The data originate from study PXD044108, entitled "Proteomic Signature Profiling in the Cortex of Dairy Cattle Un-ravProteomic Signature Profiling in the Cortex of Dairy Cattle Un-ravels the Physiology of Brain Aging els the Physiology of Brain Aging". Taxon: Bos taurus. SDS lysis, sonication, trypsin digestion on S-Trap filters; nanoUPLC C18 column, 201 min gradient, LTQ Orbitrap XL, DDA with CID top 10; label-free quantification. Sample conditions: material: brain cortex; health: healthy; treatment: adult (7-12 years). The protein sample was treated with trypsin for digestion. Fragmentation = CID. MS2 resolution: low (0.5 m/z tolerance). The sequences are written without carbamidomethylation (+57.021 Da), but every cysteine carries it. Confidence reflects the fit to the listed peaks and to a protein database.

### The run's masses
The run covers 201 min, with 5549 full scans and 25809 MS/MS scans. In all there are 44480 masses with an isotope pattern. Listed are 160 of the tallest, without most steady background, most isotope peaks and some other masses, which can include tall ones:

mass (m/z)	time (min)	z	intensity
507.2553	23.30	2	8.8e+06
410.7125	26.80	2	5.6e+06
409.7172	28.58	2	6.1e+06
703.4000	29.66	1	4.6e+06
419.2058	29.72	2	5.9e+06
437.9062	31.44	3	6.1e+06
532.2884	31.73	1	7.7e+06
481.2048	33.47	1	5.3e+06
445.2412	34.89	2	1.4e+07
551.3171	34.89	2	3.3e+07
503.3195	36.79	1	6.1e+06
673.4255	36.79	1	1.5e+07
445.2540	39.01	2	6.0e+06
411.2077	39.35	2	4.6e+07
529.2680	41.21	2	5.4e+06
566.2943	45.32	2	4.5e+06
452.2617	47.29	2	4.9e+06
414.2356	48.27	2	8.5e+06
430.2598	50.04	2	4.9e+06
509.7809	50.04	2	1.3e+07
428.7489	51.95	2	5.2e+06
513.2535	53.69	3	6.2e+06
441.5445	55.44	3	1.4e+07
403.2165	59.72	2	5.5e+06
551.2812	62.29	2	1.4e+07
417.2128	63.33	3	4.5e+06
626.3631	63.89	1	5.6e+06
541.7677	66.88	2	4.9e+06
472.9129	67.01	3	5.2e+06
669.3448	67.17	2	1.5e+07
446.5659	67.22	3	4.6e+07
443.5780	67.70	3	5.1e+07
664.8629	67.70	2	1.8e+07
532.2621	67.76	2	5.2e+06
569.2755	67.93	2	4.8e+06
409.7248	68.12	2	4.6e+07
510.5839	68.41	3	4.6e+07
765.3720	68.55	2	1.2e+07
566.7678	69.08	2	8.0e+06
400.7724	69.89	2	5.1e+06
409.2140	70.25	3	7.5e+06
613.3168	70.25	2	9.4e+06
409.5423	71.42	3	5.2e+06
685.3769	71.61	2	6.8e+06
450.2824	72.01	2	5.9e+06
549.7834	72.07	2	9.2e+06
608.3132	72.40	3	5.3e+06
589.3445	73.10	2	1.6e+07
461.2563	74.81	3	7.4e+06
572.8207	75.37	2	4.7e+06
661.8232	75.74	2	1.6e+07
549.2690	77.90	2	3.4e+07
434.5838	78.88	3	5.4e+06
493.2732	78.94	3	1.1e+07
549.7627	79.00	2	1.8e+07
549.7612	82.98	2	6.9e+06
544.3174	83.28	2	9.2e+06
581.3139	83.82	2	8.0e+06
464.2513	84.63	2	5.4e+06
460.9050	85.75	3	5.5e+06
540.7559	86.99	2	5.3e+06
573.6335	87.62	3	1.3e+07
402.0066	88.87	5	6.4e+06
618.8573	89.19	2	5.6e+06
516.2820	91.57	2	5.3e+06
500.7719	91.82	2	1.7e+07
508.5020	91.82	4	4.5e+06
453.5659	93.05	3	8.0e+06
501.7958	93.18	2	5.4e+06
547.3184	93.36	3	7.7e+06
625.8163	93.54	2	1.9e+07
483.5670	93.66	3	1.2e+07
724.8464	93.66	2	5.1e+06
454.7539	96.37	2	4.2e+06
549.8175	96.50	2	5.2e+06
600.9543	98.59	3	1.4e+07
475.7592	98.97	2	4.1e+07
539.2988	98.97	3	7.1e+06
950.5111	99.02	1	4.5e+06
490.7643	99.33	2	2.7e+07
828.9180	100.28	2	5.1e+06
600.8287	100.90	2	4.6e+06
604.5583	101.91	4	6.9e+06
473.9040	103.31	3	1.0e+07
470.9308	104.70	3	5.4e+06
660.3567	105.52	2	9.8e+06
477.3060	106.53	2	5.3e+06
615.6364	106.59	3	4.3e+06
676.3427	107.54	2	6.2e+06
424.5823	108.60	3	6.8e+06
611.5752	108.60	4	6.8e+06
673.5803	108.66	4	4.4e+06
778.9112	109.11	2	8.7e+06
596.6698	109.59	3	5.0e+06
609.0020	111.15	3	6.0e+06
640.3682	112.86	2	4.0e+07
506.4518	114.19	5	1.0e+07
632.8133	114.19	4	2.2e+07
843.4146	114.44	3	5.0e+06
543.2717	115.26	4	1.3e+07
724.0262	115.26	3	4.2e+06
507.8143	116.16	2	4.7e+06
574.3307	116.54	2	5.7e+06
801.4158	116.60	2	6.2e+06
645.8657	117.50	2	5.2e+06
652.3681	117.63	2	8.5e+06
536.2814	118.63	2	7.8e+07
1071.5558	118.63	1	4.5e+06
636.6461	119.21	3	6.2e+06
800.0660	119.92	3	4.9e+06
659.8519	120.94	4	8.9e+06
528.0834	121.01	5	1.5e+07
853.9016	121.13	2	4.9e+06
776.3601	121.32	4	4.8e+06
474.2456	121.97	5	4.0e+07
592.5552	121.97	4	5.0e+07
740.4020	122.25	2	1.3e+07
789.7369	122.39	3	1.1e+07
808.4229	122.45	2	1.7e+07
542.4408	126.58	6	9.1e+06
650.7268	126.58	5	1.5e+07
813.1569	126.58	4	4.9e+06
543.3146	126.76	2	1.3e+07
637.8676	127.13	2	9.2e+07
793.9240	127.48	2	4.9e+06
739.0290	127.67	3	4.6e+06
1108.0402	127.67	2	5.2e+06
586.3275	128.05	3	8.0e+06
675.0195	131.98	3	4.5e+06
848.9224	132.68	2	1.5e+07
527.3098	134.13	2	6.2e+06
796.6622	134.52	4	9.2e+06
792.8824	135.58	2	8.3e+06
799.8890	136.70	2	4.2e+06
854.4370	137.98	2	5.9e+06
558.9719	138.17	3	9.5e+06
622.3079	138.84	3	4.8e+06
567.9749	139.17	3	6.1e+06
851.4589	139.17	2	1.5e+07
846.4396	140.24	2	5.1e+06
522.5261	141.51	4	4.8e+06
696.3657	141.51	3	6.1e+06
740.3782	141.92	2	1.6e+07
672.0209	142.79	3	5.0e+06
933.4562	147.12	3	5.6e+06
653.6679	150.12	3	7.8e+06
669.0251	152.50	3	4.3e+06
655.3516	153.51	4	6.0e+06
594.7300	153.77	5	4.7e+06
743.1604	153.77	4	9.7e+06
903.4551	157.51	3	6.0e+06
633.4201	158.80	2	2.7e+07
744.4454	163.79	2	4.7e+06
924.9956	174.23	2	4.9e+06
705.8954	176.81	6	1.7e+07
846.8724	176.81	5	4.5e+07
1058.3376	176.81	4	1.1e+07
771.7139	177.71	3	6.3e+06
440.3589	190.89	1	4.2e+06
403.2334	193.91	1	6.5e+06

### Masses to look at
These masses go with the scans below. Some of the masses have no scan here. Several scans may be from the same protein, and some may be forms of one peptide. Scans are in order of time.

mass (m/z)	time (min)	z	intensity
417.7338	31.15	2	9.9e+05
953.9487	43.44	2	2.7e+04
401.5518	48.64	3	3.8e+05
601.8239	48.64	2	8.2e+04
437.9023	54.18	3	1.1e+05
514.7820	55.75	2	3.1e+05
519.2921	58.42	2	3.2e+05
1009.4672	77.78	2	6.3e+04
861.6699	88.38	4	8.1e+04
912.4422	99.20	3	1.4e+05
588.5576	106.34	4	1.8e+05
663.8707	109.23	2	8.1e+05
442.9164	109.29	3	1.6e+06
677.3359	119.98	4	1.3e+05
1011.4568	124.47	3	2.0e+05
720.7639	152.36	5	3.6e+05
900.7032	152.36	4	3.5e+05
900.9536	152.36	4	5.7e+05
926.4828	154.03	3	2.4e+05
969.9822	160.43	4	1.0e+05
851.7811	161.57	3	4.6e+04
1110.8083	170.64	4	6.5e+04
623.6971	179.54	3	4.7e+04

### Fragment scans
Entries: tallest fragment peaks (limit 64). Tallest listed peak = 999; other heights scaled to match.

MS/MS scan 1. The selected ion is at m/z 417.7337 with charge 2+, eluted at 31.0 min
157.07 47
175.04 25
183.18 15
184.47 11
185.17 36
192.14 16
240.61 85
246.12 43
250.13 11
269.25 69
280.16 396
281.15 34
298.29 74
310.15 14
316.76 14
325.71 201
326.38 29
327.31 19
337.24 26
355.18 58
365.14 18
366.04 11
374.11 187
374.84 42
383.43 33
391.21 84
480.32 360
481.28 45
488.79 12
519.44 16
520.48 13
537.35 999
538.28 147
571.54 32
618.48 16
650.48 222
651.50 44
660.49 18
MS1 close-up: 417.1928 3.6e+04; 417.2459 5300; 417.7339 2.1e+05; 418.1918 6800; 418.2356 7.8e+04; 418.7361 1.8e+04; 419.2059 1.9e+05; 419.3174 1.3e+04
Ranked matches:
1) SPLGPHAR 99%
Annotation:
y1: 175.04
y2: 246.12
y3: 383.43
y4: 480.32
y4^2: 240.61
y5: 537.35
y5^2: 269.25
y6: 650.48
y6^2: 325.71
y7^2: 374.11
b2: 185.17
b3: 298.29
b4: 355.18
b3-18: 280.16
b4-18: 337.24
b6-18: 571.54
y4 isotope: 481.28
y5 isotope: 538.28
y6 isotope: 651.50

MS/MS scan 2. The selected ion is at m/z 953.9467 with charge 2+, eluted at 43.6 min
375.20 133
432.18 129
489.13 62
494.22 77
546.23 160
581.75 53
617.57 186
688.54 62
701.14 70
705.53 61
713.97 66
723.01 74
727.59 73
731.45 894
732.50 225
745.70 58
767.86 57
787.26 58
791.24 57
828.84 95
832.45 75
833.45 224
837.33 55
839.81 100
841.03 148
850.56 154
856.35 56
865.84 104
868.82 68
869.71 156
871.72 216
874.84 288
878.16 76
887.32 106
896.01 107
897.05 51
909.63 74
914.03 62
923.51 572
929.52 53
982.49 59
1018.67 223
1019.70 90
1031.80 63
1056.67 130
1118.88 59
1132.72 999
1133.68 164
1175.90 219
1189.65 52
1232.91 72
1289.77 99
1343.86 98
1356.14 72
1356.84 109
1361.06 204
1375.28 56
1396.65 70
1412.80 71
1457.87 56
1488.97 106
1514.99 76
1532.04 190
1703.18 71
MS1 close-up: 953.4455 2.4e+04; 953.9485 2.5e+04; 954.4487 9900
Ranked matches:
1) KGPGPGGPGGAGGARGGAGGGPSGD selected as M+2 80%
2) another sequence or form 20%
Annotation:
y4: 375.20
y5: 432.18
y6: 489.13
y7: 546.23
y8: 617.57
y10: 731.45
y11: 887.32
b6: 494.22
b9: 705.53
b11: 833.45
b14: 1018.67
b9-17: 688.54
b13-18: 929.52
y10 isotope: 732.50
b14 isotope: 1019.70

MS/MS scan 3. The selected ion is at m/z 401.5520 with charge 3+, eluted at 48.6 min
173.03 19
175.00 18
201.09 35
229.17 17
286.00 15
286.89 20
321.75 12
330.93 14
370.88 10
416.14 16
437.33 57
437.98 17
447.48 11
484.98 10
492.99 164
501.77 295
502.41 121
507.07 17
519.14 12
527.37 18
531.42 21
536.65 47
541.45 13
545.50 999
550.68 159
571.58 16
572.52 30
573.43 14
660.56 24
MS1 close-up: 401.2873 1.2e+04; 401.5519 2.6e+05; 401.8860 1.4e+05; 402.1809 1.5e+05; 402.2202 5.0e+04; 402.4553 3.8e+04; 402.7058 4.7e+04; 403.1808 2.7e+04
Ranked matches:
1) ISENVEEVKR 99%
Annotation:
y4: 531.42
y5: 660.56
y7^2: 437.33
y8^2: 501.77
y9^2: 545.50
b2: 201.09
y8-18^2: 492.99

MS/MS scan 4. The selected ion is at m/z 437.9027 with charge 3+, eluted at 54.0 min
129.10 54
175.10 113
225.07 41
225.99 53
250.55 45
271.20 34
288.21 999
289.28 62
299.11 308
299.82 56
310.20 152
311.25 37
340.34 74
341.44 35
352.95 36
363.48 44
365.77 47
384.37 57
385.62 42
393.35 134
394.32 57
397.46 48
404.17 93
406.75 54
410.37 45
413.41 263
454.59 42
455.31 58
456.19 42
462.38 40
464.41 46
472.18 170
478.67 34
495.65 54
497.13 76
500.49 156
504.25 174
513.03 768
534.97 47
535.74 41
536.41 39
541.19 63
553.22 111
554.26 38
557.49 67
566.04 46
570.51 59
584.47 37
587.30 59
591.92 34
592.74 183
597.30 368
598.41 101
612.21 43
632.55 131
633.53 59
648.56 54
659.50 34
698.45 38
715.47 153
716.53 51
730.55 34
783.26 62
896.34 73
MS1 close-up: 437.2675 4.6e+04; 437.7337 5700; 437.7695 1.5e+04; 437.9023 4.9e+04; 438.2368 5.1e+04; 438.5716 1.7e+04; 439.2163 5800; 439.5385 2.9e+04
Ranked matches:
1) KLDDDKPPDIR 99%
Annotation:
y1: 175.10
y2: 288.21
y5: 597.30
y5^2: 299.11
y10^2: 592.74
b4: 472.18
b5: 587.30
b6: 715.47
b7^2: 406.75
b9^2: 513.03
y2-17: 271.20
y5 isotope: 598.41
b6 isotope: 716.53

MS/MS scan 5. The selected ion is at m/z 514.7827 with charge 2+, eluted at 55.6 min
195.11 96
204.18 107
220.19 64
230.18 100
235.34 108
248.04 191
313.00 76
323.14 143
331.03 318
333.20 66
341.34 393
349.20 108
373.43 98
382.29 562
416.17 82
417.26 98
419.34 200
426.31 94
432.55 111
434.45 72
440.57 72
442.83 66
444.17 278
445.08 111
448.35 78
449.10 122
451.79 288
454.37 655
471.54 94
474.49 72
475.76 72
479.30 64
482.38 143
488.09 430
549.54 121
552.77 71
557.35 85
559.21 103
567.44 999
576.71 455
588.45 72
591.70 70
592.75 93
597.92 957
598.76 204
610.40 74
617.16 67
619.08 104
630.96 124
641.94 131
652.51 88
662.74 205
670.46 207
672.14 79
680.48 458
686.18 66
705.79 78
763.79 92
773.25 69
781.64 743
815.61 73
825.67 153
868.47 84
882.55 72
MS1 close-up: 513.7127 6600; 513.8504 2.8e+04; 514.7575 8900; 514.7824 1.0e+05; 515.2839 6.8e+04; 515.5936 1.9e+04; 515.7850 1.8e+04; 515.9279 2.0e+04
Ranked matches:
1) CSTILLHGK 99%
Annotation:
y2: 204.18
y3: 341.34
y4: 454.37
y5: 567.44
y6: 680.48
y7: 781.64
y8: 868.47
b2: 248.04
b3: 349.20
b7: 825.67
b8: 882.55
b2-18: 230.18
b4-18: 444.17
b5-18: 557.35
b6-18: 670.46
a2: 220.19
b4-18 isotope: 445.08

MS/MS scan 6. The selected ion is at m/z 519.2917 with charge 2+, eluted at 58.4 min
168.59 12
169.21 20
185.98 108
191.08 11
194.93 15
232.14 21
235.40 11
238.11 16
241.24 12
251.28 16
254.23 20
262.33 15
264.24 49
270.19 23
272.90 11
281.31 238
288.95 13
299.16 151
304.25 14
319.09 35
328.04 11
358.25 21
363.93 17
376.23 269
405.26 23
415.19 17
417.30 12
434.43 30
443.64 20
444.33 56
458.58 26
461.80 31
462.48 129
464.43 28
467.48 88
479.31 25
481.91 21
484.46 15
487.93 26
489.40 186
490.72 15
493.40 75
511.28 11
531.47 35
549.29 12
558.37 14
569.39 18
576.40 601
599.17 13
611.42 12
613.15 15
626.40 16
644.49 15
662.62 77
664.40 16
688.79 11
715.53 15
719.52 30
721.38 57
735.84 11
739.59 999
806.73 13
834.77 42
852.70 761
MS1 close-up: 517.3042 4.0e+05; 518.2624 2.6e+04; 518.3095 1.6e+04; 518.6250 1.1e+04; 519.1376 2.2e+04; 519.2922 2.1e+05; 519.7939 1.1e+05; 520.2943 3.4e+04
Ranked matches:
1) GKLYSLGSGR 99%
Annotation:
y2: 232.14
y3: 319.09
y4: 376.23
y5: 489.40
y6: 576.40
y7: 739.59
y8: 852.70
b2: 185.98
b3: 299.16
b4: 462.48
b6: 662.62
b7: 719.52
y4-18: 358.25
y7-18: 721.38
b2-17: 169.21
b3-18: 281.31
b4-18: 444.33
b5-18: 531.47
a4: 434.43

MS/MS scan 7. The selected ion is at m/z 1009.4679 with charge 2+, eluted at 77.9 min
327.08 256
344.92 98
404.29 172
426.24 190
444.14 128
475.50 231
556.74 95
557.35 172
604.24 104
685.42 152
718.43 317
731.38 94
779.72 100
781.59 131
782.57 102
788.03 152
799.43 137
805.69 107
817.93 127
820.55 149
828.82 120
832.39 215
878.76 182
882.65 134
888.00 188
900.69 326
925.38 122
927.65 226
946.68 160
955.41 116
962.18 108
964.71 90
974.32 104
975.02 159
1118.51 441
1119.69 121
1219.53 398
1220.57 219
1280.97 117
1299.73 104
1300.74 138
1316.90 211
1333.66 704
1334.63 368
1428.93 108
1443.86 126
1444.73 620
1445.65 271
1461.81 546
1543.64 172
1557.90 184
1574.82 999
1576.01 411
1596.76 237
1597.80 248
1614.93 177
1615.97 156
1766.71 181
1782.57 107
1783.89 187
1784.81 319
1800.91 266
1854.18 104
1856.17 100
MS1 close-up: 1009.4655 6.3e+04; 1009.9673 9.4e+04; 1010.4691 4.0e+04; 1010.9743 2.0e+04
Ranked matches:
1) DQTVIQNTDGNNNEAWAK 99%
Annotation:
y3: 404.29
y4: 475.50
y5: 604.24
y6: 718.43
y7: 832.39
y8: 946.68
y10: 1118.51
y11: 1219.53
y12: 1333.66
y13: 1461.81
y13^2: 731.38
y14: 1574.82
y14^2: 788.03
y16^2: 888.00
b4: 444.14
b5: 557.35
b6: 685.42
b7: 799.43
b8: 900.69
b12: 1300.74
b14: 1543.64
b15: 1614.93
b16: 1800.91
y13-17: 1444.73
b3-18: 327.08
b4-18: 426.24
b7-18: 781.59
b8-18: 882.65
b15-18: 1596.76
b16-17: 1783.89
y10 isotope: 1119.69
y11 isotope: 1220.57
y12 isotope: 1334.63
y13-17 isotope: 1445.65
y14 isotope: 1576.01
b15 isotope: 1615.97

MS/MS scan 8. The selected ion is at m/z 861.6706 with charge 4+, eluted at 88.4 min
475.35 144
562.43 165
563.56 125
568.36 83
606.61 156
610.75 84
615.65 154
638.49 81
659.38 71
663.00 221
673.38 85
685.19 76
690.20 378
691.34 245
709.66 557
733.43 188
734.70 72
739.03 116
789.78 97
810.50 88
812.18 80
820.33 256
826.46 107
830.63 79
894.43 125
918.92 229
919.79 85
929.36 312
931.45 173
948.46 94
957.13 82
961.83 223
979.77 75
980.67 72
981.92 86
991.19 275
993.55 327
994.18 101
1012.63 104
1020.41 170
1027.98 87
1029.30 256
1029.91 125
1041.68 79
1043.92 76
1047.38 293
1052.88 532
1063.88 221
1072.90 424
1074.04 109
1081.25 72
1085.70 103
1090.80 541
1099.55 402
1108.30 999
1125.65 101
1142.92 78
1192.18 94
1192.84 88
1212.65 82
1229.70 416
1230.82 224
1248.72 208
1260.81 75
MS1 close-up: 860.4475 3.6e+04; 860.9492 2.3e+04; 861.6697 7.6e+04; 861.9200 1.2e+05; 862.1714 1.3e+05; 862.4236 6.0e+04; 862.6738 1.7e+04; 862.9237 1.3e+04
Ranked matches:
1) RGTVEGSVQEVQEEKEAEASAPALQEESSVNR 99%
Annotation:
y4: 475.35
y5: 562.43
y7: 820.33
y8: 948.46
y11: 1229.70
y17^2: 894.43
y29^3: 1043.92
b17^2: 929.36
b18^2: 993.55
b19^2: 1029.30
b20^2: 1072.90
b21^2: 1108.30
b24^2: 1248.72
b30^3: 1052.88
b31^3: 1090.80
y6-18: 673.38
y8-17: 931.45
y11-17: 1212.65
b11-17: 1125.65
a7: 659.38
b23^2 or y22-18^2: 1192.18
y11 isotope: 1230.82

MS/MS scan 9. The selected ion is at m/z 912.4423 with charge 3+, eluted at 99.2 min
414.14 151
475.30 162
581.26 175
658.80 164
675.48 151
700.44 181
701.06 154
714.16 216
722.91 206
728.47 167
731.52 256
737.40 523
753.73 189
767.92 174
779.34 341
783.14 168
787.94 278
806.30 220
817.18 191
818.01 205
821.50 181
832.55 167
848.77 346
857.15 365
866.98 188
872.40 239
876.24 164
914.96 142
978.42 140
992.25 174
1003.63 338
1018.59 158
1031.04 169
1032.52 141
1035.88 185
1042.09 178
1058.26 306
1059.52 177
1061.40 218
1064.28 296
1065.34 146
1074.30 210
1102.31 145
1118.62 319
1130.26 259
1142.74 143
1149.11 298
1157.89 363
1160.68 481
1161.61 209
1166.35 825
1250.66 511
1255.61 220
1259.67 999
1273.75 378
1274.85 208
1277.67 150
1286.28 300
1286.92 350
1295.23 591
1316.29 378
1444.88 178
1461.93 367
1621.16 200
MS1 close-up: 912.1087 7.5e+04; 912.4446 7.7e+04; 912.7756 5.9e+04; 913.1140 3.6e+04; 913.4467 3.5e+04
Ranked matches:
1) GDVAFVKDQTVIQN(deam)TDGNNNEAWAK 45%
2) GDVAFVKDQTVIQNTDGNNNEAWAK selected as M+1 20%
3) GDVAFVKDQTVIQ(deam)NTDGNNNEAWAK 10%
4) GDVAFVKDQ(deam)TVIQNTDGNNNEAWAK 10%
5) another sequence or form 15%
Annotation (top candidate):
y4: 475.30
y9: 1003.63
y10: 1118.62
y19^2: 1074.30
b11: 1160.68
b11^2: 581.26
b12: 1273.75
b16^2: 866.98
b22^2: 1166.35
b23^2: 1259.67
b24^2: 1295.23
y13-18^2: 722.91
b11-18: 1142.74
b22-18^2: 1157.89
b23-18^2: 1250.66
b24-18^2: 1286.28
y6-18 or b7-17: 700.44
y7 or b8: 832.55
b11 isotope: 1161.61
b12 isotope: 1274.85

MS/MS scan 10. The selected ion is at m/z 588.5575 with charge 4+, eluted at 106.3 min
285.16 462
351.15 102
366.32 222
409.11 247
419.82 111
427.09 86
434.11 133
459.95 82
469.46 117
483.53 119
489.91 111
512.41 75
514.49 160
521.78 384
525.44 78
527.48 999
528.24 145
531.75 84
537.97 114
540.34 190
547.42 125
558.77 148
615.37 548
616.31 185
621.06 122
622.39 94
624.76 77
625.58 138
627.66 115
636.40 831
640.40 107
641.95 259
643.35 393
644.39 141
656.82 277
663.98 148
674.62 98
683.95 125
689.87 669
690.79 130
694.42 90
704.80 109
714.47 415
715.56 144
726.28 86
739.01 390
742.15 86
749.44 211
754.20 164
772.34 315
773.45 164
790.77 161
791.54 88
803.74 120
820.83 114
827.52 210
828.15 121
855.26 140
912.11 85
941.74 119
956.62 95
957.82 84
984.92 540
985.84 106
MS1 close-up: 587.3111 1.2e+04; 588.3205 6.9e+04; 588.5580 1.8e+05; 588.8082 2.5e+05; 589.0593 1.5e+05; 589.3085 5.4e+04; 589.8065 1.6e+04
Ranked matches:
1) HFVSGDEPREKIELVTYFGK 99%
Annotation:
y3: 351.15
y5: 615.37
y6: 714.47
y7: 827.52
y8: 956.62
y11^2: 663.98
y12^2: 742.15
y13^2: 790.77
y13^3: 527.48
y14^2: 855.26
y17^2: 984.92
y19^3: 739.01
b2: 285.16
b6: 643.35
b7: 772.34
b11^2: 641.95
y5 isotope: 616.31
b6 isotope: 644.39
y6 isotope: 715.56
b7 isotope: 773.45

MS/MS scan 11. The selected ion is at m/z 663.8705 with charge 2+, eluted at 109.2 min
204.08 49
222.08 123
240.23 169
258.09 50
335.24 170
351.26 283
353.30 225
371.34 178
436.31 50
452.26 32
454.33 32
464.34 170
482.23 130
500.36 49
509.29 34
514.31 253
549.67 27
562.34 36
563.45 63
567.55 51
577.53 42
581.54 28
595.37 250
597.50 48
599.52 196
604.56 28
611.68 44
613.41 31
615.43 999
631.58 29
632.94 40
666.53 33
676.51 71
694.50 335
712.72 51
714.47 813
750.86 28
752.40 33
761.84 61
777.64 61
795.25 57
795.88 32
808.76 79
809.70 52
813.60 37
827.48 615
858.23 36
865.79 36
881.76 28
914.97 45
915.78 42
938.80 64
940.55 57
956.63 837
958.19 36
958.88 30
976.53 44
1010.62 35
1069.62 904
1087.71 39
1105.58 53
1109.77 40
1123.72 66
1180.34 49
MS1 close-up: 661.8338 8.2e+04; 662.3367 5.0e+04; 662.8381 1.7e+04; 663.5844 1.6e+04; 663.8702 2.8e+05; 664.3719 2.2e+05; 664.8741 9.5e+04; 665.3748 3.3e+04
Relative to scan 10, the neutral mass is about 1024.47 Da lighter. The peaks in common include that scan's y3, y5, y6, y7 and y8.
Ranked matches:
1) EKIELVTYFGK 99%
Annotation:
y2: 204.08
y3: 351.26
y4: 514.31
y5: 615.43
y6: 714.47
y7: 827.48
y8: 956.63
y9: 1069.62
y10^2: 599.52
b3: 371.34
b4: 500.36
b5: 613.41
b7: 813.60
b8: 976.53
b9: 1123.72
b2-18: 240.23
b3-18: 353.30
b4-18: 482.23
b5-18: 595.37
b6-18: 694.50
b9-18: 1105.58

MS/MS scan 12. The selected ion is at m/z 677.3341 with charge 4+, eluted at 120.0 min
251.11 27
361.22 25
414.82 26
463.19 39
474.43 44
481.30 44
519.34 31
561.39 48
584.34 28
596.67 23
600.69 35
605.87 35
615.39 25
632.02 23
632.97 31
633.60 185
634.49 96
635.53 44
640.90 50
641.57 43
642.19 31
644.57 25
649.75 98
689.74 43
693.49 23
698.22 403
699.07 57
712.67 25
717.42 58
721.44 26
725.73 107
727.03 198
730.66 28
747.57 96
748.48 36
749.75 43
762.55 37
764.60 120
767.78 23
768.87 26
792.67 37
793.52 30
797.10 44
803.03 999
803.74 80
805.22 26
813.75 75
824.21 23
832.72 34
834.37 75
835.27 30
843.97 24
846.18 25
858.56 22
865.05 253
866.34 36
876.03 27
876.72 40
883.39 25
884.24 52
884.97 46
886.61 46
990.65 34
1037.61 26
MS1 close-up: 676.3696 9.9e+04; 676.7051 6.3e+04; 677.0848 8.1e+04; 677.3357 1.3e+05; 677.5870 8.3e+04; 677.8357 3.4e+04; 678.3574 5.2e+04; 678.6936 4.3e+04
Ranked matches:
1) MADGAPLAGVRGGLGDGEGPPGGRGEAQ(deam)R 35%
2) MADGAPLAGVRGGLGDGEGPPGGRGEAQR selected as M+1 30%
3) another sequence or form 35%
The extra dalton could be deamidation or an isotope peak.
Annotation (top candidate):
y5: 561.39
y6: 717.42
y21^2: 990.65
b10: 883.39
b14^2: 633.60

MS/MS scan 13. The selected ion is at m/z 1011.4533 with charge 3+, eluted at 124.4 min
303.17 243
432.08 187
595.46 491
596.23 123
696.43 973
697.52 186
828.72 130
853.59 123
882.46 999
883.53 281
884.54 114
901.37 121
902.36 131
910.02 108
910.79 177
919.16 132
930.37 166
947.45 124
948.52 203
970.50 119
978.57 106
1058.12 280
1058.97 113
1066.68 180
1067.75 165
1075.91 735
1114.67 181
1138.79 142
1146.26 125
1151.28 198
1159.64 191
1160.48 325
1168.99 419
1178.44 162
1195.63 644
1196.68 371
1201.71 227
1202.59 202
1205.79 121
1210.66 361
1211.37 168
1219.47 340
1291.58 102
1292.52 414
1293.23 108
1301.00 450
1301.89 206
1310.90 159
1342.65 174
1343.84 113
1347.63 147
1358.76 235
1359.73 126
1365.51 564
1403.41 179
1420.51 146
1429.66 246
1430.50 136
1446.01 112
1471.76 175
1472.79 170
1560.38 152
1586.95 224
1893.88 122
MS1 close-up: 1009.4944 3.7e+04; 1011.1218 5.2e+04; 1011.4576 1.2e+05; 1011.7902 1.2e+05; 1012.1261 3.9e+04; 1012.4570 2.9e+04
Ranked matches:
1) LNWDDR(cit)TVNDLEDSYGQQWTYEQR 40%
2) LNWDDRTVNDLEDSYGQ(deam)QWTYEQR 25%
3) LNWDDRTVNDLEDSYGQQ(deam)WTYEQR 20%
4) LNWDDRTVN(deam)DLEDSYGQQWTYEQR 10%
The doubt is over which residue is modified.
Annotation (top candidate):
y2: 303.17
y4: 595.46
y5: 696.43
y6: 882.46
y9: 1195.63
y10: 1358.76
y22^2: 1403.41
b18^2: 1075.91
b19^2: 1168.99
b20^2: 1219.47
b21^2: 1301.00
b22^2: 1365.51
b23^2: 1429.66
b20-18^2: 1210.66
b7 or y14^2: 902.36
y5 isotope: 697.52
y6 isotope: 883.53
y9 isotope: 1196.68
y10 isotope: 1359.73

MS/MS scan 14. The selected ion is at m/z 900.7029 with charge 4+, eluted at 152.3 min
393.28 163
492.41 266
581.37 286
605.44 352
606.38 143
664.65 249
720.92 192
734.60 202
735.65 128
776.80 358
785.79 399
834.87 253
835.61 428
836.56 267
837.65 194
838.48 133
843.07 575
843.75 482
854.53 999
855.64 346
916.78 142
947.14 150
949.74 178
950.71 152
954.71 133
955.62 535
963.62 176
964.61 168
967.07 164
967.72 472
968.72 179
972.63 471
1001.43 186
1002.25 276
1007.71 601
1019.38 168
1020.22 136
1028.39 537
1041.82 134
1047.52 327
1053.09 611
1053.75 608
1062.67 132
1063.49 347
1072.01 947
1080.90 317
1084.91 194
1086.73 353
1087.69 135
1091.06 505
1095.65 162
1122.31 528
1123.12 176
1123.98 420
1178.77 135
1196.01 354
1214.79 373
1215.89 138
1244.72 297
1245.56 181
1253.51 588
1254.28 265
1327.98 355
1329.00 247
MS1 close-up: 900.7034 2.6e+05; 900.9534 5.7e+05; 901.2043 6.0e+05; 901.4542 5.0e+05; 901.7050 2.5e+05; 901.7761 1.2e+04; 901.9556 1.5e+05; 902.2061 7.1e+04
Ranked matches:
1) ACVIHGTDLKDFTSEQIDEILQNHTEIVFAR 99%
Annotation:
y3: 393.28
y4: 492.41
y5: 605.44
y6: 734.60
y7: 835.61
y8: 972.63
y9: 1086.73
y10: 1214.79
y11: 1327.98
y11^2: 664.65
y13^2: 785.79
y14^2: 843.07
y16^2: 963.62
y17^2: 1028.39
y18^2: 1072.01
y19^2: 1122.31
y20^2: 1196.01
y21^2: 1253.51
y27^3: 1053.09
y29^3: 1123.98
b5: 581.37
b8: 854.53
b9: 967.72
b10: 1095.65
b19^2: 1080.90
y18-18^2: 1062.67
b17-18^2: 949.74
y5 isotope: 606.38
y7 isotope: 836.56
b8 isotope: 855.64
b9 isotope: 968.72
y9 isotope: 1087.69
y10 isotope: 1215.89
y11 isotope: 1329.00

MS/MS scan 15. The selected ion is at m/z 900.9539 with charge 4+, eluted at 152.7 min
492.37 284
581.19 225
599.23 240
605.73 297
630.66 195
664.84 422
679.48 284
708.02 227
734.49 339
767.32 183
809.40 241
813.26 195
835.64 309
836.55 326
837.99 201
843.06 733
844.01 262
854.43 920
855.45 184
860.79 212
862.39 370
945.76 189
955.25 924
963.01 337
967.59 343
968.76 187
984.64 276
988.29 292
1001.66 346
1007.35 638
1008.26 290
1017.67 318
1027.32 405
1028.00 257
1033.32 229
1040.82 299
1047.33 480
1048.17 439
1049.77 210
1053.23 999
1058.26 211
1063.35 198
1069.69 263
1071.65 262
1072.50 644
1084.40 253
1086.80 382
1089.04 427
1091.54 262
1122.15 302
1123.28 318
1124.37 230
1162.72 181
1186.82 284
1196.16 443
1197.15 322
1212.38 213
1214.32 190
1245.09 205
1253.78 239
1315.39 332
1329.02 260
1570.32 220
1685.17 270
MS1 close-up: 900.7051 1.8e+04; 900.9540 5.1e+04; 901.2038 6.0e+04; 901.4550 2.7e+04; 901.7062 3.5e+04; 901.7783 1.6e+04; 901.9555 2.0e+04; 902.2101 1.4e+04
Ranked matches:
1) ACVIHGTDLKDFTSEQIDEILQNHTEIVFAR selected as M+1 90%
Annotation:
y4: 492.37
y6: 734.49
y7: 835.64
y9: 1086.80
y14^2: 843.06
y17^2: 1028.00
y19^2: 1122.15
y25^3: 988.29
y27^3: 1053.23
b8: 854.43
b9: 967.59
b12^2: 679.48
b15^2: 837.99
y9-17: 1069.69
y20-18^2: 1186.82
y5 or b11^2: 605.73
y26^3 or b18-18^2: 1007.35
y18^2 or b19-18^2: 1071.65
y29^2 or y14: 1685.17
b8 isotope: 855.45
b9 isotope: 968.76

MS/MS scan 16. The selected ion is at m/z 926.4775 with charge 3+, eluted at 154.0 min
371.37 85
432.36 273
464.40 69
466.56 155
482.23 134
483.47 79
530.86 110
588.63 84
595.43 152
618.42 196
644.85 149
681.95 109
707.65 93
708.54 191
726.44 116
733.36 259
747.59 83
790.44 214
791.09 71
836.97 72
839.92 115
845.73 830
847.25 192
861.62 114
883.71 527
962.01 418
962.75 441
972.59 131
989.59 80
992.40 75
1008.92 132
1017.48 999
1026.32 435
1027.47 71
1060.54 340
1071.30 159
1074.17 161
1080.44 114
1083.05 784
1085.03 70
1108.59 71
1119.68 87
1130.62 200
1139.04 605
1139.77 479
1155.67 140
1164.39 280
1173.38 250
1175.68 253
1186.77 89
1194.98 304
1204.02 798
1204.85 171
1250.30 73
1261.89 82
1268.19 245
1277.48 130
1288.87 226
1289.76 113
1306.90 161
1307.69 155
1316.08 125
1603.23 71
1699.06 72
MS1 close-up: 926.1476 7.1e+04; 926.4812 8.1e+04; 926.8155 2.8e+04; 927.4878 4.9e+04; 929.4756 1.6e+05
Ranked matches:
1) ELKELLQ(deam)TELSGFLDAQKDADAVDK 90%
Annotation:
y4: 432.36
y6: 618.42
y7: 733.36
y8: 861.62
y9: 989.59
y10: 1060.54
y10^2: 530.86
y11: 1175.68
y11^2: 588.63
y12: 1288.87
y12^2: 644.85
y15^2: 790.44
y16^2: 847.25
y18^2: 962.01
y19^2: 1026.32
y20^2: 1083.05
y21^2: 1139.77
y22^2: 1204.02
y23^2: 1268.19
y24^3: 883.71
b3: 371.37
b6: 726.44
b14: 1603.23
y9-17: 972.59
y20-18^2: 1074.17
y21-18^2: 1130.62
b4-18: 482.23
b5-18: 595.43
b6-18: 708.54
b23^3 or y23-18^3: 839.92
y12 isotope: 1289.76

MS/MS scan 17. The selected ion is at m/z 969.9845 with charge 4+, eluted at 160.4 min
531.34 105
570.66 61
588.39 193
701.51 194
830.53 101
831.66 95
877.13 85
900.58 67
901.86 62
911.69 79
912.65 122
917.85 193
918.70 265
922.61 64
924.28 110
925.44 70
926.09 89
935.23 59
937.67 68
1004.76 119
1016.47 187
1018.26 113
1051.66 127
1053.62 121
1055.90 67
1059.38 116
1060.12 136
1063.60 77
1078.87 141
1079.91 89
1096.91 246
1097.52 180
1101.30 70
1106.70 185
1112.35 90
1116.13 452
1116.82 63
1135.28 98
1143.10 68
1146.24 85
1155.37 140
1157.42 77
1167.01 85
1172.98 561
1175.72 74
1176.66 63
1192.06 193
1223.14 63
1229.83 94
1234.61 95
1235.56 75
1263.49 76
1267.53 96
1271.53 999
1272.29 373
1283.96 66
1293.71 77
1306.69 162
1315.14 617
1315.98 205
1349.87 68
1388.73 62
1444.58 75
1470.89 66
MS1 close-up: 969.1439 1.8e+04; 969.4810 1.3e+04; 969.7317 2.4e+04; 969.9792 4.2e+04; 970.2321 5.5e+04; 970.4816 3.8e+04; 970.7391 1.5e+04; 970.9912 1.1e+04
Ranked matches:
1) CSTILLHGKEQPLDEEMKEAFQNAYLELGGLGER selected as M+1 75%
2) CSTILLHGKEQPLDEEMKEAFQN(deam)AYLELGGLGER 15%
3) CSTILLHGKEQPLDEEMKEAFQ(deam)NAYLELGGLGER 10%
The extra dalton could be deamidation or an isotope peak.
Annotation (top candidate):
y5: 531.34
y6: 588.39
y7: 701.51
y8: 830.53
y10: 1106.70
y27^3: 1018.26
b16^2: 926.09
b18^2: 1055.90
b26^3: 1016.47
b27^3: 1059.38
b29^3: 1116.13
b30^3: 1135.28
b31^3: 1172.98
y18-18^2: 1004.76

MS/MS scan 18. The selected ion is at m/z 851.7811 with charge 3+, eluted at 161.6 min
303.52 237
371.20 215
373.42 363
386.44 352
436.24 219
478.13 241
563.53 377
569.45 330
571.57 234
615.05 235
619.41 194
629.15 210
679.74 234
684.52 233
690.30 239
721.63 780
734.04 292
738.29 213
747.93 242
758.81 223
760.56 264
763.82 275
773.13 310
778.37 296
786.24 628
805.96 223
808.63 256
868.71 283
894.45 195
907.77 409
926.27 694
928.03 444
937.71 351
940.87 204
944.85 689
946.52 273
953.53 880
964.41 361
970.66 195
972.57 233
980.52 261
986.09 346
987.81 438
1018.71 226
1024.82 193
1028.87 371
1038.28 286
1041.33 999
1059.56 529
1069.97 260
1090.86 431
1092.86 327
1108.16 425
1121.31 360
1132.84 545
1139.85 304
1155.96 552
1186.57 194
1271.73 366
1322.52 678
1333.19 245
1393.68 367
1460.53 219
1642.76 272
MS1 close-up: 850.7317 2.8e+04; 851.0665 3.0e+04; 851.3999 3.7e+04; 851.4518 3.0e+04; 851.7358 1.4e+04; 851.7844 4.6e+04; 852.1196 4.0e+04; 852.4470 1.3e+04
Ranked matches:
1) LEQLFELADQYQ(deam)YQVVLVEPK 30%
2) LEQLFELADQYQYQ(deam)VVLVEPK 20%
3) another sequence or form 50%
The doubt is over which residue is modified.
Annotation (top candidate):
y3: 373.42
y6: 684.52
y12^2: 747.93
b3: 371.20
b6: 760.56
b8: 944.85
b9: 1059.56
b13: 1642.76
b19^2: 1155.96

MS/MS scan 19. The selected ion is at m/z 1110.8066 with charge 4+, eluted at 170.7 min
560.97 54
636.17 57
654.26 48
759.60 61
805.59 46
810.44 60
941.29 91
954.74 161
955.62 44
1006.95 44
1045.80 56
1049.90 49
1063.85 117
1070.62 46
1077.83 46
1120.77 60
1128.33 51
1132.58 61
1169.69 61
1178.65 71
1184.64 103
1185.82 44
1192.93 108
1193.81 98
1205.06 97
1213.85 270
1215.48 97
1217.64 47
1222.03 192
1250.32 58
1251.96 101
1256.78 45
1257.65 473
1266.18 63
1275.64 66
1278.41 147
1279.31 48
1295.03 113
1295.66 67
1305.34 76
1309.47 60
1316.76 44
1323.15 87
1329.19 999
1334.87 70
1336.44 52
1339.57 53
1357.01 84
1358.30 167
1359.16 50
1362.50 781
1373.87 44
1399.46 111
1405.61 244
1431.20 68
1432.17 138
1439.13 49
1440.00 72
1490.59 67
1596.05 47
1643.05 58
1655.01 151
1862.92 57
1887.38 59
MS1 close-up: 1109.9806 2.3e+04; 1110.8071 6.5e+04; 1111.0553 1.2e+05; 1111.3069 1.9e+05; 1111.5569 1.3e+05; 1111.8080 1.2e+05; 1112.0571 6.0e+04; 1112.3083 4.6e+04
Ranked matches:
1) LNQTTLMSSRPGLYYGQCSEICGSNHSFMPIVLELVPLK 90%
Annotation:
y10: 1120.77
y10^2: 560.97
y11: 1251.96
y17^2: 941.29
y19^2: 1077.83
y24^2: 1358.30
y25^2: 1440.00
y29^2: 1655.01
y31^3: 1184.64
y32^3: 1213.85
y33^3: 1257.65
y34^3: 1295.03
y36^3: 1362.50
b10: 1132.58
b28^3: 1063.85
b38^3: 1432.17
b6-17: 654.26
b19-18^2: 1070.62

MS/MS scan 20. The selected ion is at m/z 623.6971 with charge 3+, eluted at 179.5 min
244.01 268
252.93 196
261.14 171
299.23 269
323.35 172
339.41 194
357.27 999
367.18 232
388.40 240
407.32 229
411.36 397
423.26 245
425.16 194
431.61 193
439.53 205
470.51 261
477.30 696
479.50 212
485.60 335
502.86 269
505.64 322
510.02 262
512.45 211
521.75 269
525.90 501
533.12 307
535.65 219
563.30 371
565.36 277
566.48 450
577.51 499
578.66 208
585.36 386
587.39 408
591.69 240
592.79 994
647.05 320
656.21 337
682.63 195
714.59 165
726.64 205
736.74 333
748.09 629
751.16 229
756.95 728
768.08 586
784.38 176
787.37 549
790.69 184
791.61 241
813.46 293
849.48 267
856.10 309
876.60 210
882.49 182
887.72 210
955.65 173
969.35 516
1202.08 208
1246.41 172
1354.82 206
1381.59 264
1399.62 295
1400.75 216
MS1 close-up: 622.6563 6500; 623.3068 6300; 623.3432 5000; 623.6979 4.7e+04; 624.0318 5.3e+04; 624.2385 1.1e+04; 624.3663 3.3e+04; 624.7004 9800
Ranked matches:
1) SASSLLDLIWLEAILPK 90%
Annotation:
y2: 244.01
y3: 357.27
y4: 470.51
y8: 969.35
y8^2: 485.60
y15^2: 856.10
b8: 787.37
b13: 1399.62
b14^2: 756.95
b15^2: 813.46
b13-18: 1381.59
b14-18^2: 748.09
y11^2 or b7-18: 656.21
y16-18^2 or b9-18: 882.49
b13 isotope: 1400.75

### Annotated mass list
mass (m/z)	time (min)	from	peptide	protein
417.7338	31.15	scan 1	SPLGPHAR	MBP
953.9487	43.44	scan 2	KGPGPGGPGGAGGARGGAGGGPSGD selected as M+2 (uncertain)	NRGN, if the peptide is right
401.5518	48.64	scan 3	ISENVEEVKR	STX1A
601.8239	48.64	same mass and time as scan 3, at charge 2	ISENVEEVKR	STX1A
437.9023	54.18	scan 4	KLDDDKPPDIR	PHF24
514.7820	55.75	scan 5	CSTILLHGK	ATP1A3
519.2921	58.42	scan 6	GKLYSLGSGR	CNP
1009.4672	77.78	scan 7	DQTVIQNTDGNNNEAWAK	TF
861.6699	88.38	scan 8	RGTVEGSVQEVQEEKEAEASAPALQEESSVNR	PHF24
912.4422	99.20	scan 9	GDVAFVKDQTVIQN(deam)TDGNNNEAWAK (modification uncertain)	TF
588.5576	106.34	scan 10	HFVSGDEPREKIELVTYFGK	CNP
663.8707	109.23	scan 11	EKIELVTYFGK	CNP
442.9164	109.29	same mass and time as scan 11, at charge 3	EKIELVTYFGK	CNP
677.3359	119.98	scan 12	MADGAPLAGVRGGLGDGEGPPGGRGEAQ(deam)R (only a guess)	SV2A, if the peptide is right
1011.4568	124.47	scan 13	LNWDDR(cit)TVNDLEDSYGQQWTYEQR (site uncertain)	ATP1A3
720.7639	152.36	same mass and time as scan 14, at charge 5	ACVIHGTDLKDFTSEQIDEILQNHTEIVFAR	ATP1A3
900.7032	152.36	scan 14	ACVIHGTDLKDFTSEQIDEILQNHTEIVFAR	ATP1A3
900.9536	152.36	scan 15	ACVIHGTDLKDFTSEQIDEILQNHTEIVFAR selected as M+1	ATP1A3
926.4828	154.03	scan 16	ELKELLQ(deam)TELSGFLDAQKDADAVDK	S100A1
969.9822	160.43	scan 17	CSTILLHGKEQPLDEEMKEAFQNAYLELGGLGER selected as M+1 (uncertain)	ATP1A3
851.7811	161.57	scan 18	LEQLFELADQYQ(deam)YQVVLVEPK (only a guess)	CNP, if the peptide is right
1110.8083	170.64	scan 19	LNQTTLMSSRPGLYYGQCSEICGSNHSFMPIVLELVPLK	MT-CO2
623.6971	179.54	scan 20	SASSLLDLIWLEAILPK	MT-ND5

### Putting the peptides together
- Scans 4 and 8: 2 peptides of PHD finger protein 24 (PHF24, E1BJ48). These scans cover residues 75-106 and 140-150 of its 430 residues.
- Scans 5, 13, 14, 15 and 17: 4 peptides of Sodium/potassium-transporting ATPase subunit alpha (ATP1A3, A0A3Q1N346). These scans cover residues 509-542, 653-683 and 879-902 of its 1014 residues.
- Scans 6, 10 and 11: 3 peptides of 2',3'-cyclic-nucleotide 3'-phosphodiesterase (CNP, P06623). These scans cover residues 204-223 and 349-358 of its 400 residues. Scan 18 may belong here too.
- Scans 7 and 9: 2 peptides of Serotransferrin (TF, Q29443). These scans cover residues 554-578 of its 704 residues.